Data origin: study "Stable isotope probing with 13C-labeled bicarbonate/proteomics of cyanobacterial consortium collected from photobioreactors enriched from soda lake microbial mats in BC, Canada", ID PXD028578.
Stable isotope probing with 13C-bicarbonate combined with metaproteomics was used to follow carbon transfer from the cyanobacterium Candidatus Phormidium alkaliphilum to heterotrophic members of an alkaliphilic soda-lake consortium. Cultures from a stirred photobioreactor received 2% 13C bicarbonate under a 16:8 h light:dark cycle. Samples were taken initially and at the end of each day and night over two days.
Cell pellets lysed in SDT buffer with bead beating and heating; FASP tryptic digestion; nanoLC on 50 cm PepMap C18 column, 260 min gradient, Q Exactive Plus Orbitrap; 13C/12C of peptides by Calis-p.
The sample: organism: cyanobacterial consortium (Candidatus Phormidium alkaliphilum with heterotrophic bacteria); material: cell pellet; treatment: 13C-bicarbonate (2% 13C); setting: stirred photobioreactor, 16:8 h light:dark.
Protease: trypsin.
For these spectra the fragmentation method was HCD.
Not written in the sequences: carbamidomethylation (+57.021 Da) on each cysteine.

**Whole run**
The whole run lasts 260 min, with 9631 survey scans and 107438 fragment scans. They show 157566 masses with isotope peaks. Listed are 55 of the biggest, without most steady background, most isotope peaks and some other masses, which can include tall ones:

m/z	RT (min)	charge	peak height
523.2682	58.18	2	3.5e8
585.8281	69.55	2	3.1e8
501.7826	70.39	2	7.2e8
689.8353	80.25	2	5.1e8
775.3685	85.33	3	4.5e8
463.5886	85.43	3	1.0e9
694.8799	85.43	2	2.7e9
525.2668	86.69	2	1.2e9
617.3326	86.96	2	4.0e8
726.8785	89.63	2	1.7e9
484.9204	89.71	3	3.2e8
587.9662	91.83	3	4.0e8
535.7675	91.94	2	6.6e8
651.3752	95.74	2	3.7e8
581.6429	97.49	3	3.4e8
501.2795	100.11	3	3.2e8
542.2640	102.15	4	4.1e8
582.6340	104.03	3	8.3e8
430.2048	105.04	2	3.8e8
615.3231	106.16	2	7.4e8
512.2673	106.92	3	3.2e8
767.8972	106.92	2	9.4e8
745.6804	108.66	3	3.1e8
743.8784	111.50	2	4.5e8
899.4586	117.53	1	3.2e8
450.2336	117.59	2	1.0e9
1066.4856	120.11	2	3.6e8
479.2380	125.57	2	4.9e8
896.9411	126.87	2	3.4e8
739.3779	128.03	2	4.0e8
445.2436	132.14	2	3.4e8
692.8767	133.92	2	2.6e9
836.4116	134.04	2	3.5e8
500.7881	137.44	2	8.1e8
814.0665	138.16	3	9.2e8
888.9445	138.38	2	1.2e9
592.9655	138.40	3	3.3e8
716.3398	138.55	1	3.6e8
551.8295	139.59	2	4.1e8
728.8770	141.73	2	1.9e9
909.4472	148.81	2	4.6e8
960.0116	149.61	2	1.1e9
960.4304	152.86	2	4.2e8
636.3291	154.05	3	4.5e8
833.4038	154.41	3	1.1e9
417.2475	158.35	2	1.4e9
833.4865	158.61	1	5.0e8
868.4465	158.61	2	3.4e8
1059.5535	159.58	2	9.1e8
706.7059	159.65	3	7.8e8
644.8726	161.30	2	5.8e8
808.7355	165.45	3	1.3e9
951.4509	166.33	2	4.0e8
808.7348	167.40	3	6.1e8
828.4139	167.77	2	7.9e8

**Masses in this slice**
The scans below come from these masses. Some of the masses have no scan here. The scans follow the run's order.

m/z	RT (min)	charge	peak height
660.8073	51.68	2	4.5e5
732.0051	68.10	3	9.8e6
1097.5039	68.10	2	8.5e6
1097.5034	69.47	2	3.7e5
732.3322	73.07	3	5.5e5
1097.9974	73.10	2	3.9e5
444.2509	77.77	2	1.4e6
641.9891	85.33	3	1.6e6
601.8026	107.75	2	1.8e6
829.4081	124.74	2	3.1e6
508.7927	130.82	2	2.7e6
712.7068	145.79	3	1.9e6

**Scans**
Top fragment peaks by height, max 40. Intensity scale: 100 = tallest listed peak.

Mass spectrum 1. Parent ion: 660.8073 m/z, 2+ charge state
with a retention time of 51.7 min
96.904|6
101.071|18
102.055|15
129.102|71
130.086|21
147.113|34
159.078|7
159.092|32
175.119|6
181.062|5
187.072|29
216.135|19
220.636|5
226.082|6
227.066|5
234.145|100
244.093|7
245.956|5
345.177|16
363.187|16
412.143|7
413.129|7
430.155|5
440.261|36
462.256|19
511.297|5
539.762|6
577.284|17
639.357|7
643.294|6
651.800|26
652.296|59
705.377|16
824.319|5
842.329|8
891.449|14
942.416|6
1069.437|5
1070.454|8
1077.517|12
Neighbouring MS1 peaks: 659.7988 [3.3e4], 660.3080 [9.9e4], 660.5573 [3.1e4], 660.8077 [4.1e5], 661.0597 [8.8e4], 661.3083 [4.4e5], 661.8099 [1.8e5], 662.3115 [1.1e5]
Marked peaks: -
Matches: none found

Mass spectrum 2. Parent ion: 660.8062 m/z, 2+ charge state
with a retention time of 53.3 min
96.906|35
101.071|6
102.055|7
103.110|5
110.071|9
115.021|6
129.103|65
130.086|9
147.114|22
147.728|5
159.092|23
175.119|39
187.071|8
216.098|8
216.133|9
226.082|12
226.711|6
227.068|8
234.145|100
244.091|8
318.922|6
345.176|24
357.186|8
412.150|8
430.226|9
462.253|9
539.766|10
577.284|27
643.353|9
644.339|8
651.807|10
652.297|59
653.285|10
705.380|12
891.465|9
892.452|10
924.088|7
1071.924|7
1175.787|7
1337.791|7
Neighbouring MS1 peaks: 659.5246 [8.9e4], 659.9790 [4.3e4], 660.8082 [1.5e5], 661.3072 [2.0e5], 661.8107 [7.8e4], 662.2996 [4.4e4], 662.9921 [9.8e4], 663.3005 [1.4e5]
Marked peaks: -
Matches: unknown

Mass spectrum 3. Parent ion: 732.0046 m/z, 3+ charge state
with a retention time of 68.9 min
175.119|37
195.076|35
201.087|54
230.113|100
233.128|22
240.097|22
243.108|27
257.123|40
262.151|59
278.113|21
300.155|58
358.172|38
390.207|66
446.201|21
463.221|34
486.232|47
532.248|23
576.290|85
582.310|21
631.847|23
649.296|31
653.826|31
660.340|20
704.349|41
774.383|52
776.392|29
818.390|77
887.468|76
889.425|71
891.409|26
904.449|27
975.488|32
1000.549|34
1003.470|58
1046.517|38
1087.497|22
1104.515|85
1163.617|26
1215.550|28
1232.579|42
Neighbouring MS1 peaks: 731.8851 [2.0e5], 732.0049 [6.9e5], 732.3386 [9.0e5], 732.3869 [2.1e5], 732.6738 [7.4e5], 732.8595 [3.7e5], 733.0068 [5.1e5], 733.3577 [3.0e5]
Marked peaks:
y1: 175.119
y2: 262.151
y3: 390.207
y4: 576.290
y5: 704.349
y6: 818.390
y7: 889.425
y8: 1003.470
y9: 1104.515
y10: 1232.579
b2: 230.113
b3: 358.172
b4: 486.232
b5: 649.296
y9-NH3: 1087.497
y10-NH3: 1215.550
int. NQ: 243.108
int. QQ: 257.123
int. YN: 278.113
Matches:
#1 TQQQYNQAQTNANQWQSR (confidence 99%)

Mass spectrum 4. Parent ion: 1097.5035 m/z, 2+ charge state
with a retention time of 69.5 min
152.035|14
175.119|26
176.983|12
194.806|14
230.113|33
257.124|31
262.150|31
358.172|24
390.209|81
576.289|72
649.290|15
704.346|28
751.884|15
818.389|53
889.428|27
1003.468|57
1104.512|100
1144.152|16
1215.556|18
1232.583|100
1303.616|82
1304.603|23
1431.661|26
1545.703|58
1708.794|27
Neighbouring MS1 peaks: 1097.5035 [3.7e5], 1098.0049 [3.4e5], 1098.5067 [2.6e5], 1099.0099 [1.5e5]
Same neutral mass as scan 3, at another charge. The peaks in common include scan 3's y3, y4, y5, y6, y7, y8, y9 and y10.
Marked peaks:
y1: 175.119
y2: 262.150
y3: 390.209
y4: 576.289
y5: 704.346
y6: 818.389
y7: 889.428
y8: 1003.468
y9: 1104.512
y10: 1232.583
y11: 1303.616
y12: 1431.661
y13: 1545.703
y14: 1708.794
b2: 230.113
b3: 358.172
b5: 649.290
y10-NH3: 1215.556
int. QQ: 257.124
Matches:
#1 TQQQYNQAQTNANQWQSR (confidence 99%)

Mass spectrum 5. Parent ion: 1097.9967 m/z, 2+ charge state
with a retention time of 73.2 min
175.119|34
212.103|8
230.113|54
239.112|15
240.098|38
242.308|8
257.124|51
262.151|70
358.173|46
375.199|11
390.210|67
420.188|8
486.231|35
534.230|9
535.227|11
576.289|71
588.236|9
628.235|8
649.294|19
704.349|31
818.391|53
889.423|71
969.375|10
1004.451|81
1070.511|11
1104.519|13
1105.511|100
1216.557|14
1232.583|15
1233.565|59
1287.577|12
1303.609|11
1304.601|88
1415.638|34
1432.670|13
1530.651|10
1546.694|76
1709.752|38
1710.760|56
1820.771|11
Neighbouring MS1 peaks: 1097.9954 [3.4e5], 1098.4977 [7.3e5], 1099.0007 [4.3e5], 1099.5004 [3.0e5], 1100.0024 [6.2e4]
Against scan 4, the neutral mass is about 0.99 Da heavier. The peaks in common include that scan's b5, y1, y2, y3, y4, y5, y6 and y7. Shifted by that mass: that scan's y8 to 1004.451, y9 to 1105.511, y10 to 1233.565, y11 to 1304.601, y13 to 1546.694.
Marked peaks:
y1: 175.119
y2: 262.151
y3: 390.210
y4: 576.289
y5: 704.349
y6: 818.391
y7: 889.423
y8: 1004.451
y9: 1105.511
y10: 1233.565
y11: 1304.601
y13: 1546.694
y14: 1709.752
b2: 230.113
b3: 358.173
b4: 486.231
b5: 649.294
y11-NH3: 1287.577
y12-NH3: 1415.638
b2-H2O: 212.103
int. QQ: 257.124
int. QQY: 420.188
int. QQYN: 534.230
y14 13C: 1710.760
Matches:
#1 TQQQYNQAQTN(deam)ANQWQSR (confidence 98%)

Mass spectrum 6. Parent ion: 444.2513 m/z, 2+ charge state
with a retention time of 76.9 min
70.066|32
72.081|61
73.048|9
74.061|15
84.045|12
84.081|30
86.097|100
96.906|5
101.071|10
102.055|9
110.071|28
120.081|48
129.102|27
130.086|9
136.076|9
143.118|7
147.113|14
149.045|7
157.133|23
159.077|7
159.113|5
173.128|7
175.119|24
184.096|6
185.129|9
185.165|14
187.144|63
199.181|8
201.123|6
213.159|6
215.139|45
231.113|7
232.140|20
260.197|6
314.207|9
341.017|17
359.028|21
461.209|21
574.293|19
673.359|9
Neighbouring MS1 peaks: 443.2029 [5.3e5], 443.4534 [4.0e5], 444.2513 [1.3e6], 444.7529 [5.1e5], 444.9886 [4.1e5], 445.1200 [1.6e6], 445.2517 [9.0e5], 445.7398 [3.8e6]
Marked peaks:
y1: 175.119
y2: 232.140
y5: 461.209
y6: 574.293
y7: 673.359
b2: 215.139
b3: 314.207
a1: 74.061
a2: 187.144
int. LV-CO: 185.165
int. LV: 213.159
immonium V: 72.081
immonium L/I: 86.097
Matches:
#1 TLVLGGDGR (confidence 99%)

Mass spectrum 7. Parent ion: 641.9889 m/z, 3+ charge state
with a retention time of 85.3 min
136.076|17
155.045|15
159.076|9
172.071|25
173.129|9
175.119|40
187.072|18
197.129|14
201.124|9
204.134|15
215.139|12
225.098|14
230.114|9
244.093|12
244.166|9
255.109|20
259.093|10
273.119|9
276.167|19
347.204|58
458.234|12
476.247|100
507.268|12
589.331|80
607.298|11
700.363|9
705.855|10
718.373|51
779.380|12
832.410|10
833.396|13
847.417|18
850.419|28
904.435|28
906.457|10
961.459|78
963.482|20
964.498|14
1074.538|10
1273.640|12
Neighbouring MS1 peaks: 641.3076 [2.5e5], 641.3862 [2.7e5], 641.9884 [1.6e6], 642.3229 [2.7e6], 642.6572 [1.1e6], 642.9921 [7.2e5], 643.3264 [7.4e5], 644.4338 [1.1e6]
Marked peaks:
y1: 175.119
y2: 276.167
y3: 347.204
y4: 476.247
y5: 589.331
y6: 718.373
y7: 847.417
y8: 904.435
y9: 961.459
y10: 1074.538
y13: 1273.640
y14++: 705.855
b9: 779.380
b10: 850.419
y4-H2O: 458.234
y4-NH3++: 230.114
y6-H2O: 700.363
b10-H2O: 832.410
b10-NH3: 833.396
int. GE-CO: 159.076
int. GE: 187.072
int. GGE: 244.093
int. EE: 259.093
Matches:
#1 ANTAGVHGAALGGEEIEATR (confidence 99%)

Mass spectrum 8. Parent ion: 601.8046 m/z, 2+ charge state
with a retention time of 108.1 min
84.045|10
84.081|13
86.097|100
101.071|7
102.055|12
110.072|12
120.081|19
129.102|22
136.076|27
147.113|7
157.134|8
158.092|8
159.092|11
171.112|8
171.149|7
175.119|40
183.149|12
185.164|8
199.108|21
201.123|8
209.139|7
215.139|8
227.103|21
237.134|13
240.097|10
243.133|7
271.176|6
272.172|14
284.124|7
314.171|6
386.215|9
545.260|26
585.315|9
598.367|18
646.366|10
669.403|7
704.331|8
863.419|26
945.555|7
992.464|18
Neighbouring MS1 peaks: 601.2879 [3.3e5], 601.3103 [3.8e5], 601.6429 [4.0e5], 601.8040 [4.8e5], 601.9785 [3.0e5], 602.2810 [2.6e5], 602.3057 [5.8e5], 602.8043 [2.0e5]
Marked peaks:
y1: 175.119
y2: 272.172
y3: 386.215
y5: 646.366
y7: 863.419
y8: 992.464
y9++: 545.260
y1-NH3: 158.092
a2: 183.149
int. PE-CO: 199.108
int. PE: 227.103
int. PEG: 284.124
immonium E-H2O: 84.045
immonium L/I: 86.097
immonium E: 102.055
immonium F: 120.081
Matches:
#1 IPEGCFLNPR (confidence 99%)

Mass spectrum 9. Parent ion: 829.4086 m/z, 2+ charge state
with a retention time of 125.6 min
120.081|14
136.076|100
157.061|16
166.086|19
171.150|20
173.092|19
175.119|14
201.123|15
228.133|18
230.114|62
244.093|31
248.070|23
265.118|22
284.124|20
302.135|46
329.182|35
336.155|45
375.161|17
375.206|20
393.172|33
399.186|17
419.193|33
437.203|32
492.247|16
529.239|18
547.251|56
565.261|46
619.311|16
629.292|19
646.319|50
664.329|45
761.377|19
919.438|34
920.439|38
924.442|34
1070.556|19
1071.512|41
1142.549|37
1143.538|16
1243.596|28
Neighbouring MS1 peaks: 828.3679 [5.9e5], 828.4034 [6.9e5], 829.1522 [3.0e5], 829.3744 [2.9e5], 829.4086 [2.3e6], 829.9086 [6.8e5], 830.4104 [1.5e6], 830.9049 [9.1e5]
Marked peaks:
y7: 761.377
y8: 924.442
y9: 1071.512
y10: 1142.549
y11: 1243.596
b3: 302.135
b3-H2O: 284.124
immonium F: 120.081
immonium Y: 136.076
Matches:
#1 VSDLTAFYNAEATQK (confidence 90%)

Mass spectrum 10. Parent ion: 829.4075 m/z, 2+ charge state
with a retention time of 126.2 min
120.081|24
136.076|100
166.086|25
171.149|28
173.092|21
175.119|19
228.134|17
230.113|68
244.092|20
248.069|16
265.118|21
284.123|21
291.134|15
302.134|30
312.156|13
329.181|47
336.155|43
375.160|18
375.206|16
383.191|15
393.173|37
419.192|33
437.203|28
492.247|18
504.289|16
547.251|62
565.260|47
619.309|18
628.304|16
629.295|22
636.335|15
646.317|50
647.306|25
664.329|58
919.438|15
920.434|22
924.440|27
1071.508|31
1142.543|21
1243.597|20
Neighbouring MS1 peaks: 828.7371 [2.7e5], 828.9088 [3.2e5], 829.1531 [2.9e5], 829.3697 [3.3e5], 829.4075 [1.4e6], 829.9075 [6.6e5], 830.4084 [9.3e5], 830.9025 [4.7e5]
Same precursor as scan 9. The peaks in common include that scan's b3, y8, y9, y10 and y11.
Marked peaks:
y8: 924.440
y9: 1071.508
y10: 1142.543
y11: 1243.597
b3: 302.134
b3-H2O: 284.123
immonium F: 120.081
immonium Y: 136.076
Matches:
#1 VSDLTAFYNAEATQK (confidence 90%)

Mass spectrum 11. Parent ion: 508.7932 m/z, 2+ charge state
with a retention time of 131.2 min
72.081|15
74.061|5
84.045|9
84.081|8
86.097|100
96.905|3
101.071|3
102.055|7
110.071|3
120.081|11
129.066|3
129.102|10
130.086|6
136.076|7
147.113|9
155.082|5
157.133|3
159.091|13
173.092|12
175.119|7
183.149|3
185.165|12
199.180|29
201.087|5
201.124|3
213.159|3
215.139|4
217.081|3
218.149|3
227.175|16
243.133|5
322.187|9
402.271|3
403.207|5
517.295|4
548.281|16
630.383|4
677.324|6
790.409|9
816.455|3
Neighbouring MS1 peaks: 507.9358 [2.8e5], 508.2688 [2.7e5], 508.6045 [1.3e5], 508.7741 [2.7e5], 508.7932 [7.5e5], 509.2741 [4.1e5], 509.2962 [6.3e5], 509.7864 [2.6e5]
Marked peaks:
y1: 175.119
y2: 322.187
y4: 548.281
y5: 677.324
y6: 790.409
b2: 227.175
a2: 199.180
int. LE-CO: 215.139
int. LE: 243.133
immonium E-H2O: 84.045
immonium L/I: 86.097
immonium E: 102.055
immonium F: 120.081
Matches:
#1 ILLEPEFR (confidence 99%)
Further peaks fit a co-eluting peptide: AEWLDLAAK/2 at m/z 508.77, with y1 147.113, b2 201.087, y2 218.149, y4 402.271, y5 517.295, y6 630.383, y7 816.455

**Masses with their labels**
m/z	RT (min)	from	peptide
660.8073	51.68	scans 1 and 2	unknown
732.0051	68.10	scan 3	TQQQYNQAQTNANQWQSR
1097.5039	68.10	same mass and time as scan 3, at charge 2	TQQQYNQAQTNANQWQSR
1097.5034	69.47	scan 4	TQQQYNQAQTNANQWQSR
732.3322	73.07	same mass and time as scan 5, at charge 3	TQQQYNQAQTN(deam)ANQWQSR
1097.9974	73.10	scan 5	TQQQYNQAQTN(deam)ANQWQSR
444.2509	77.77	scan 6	TLVLGGDGR
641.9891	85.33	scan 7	ANTAGVHGAALGGEEIEATR
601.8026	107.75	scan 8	IPEGCFLNPR
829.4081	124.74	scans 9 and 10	VSDLTAFYNAEATQK
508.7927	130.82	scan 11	ILLEPEFR
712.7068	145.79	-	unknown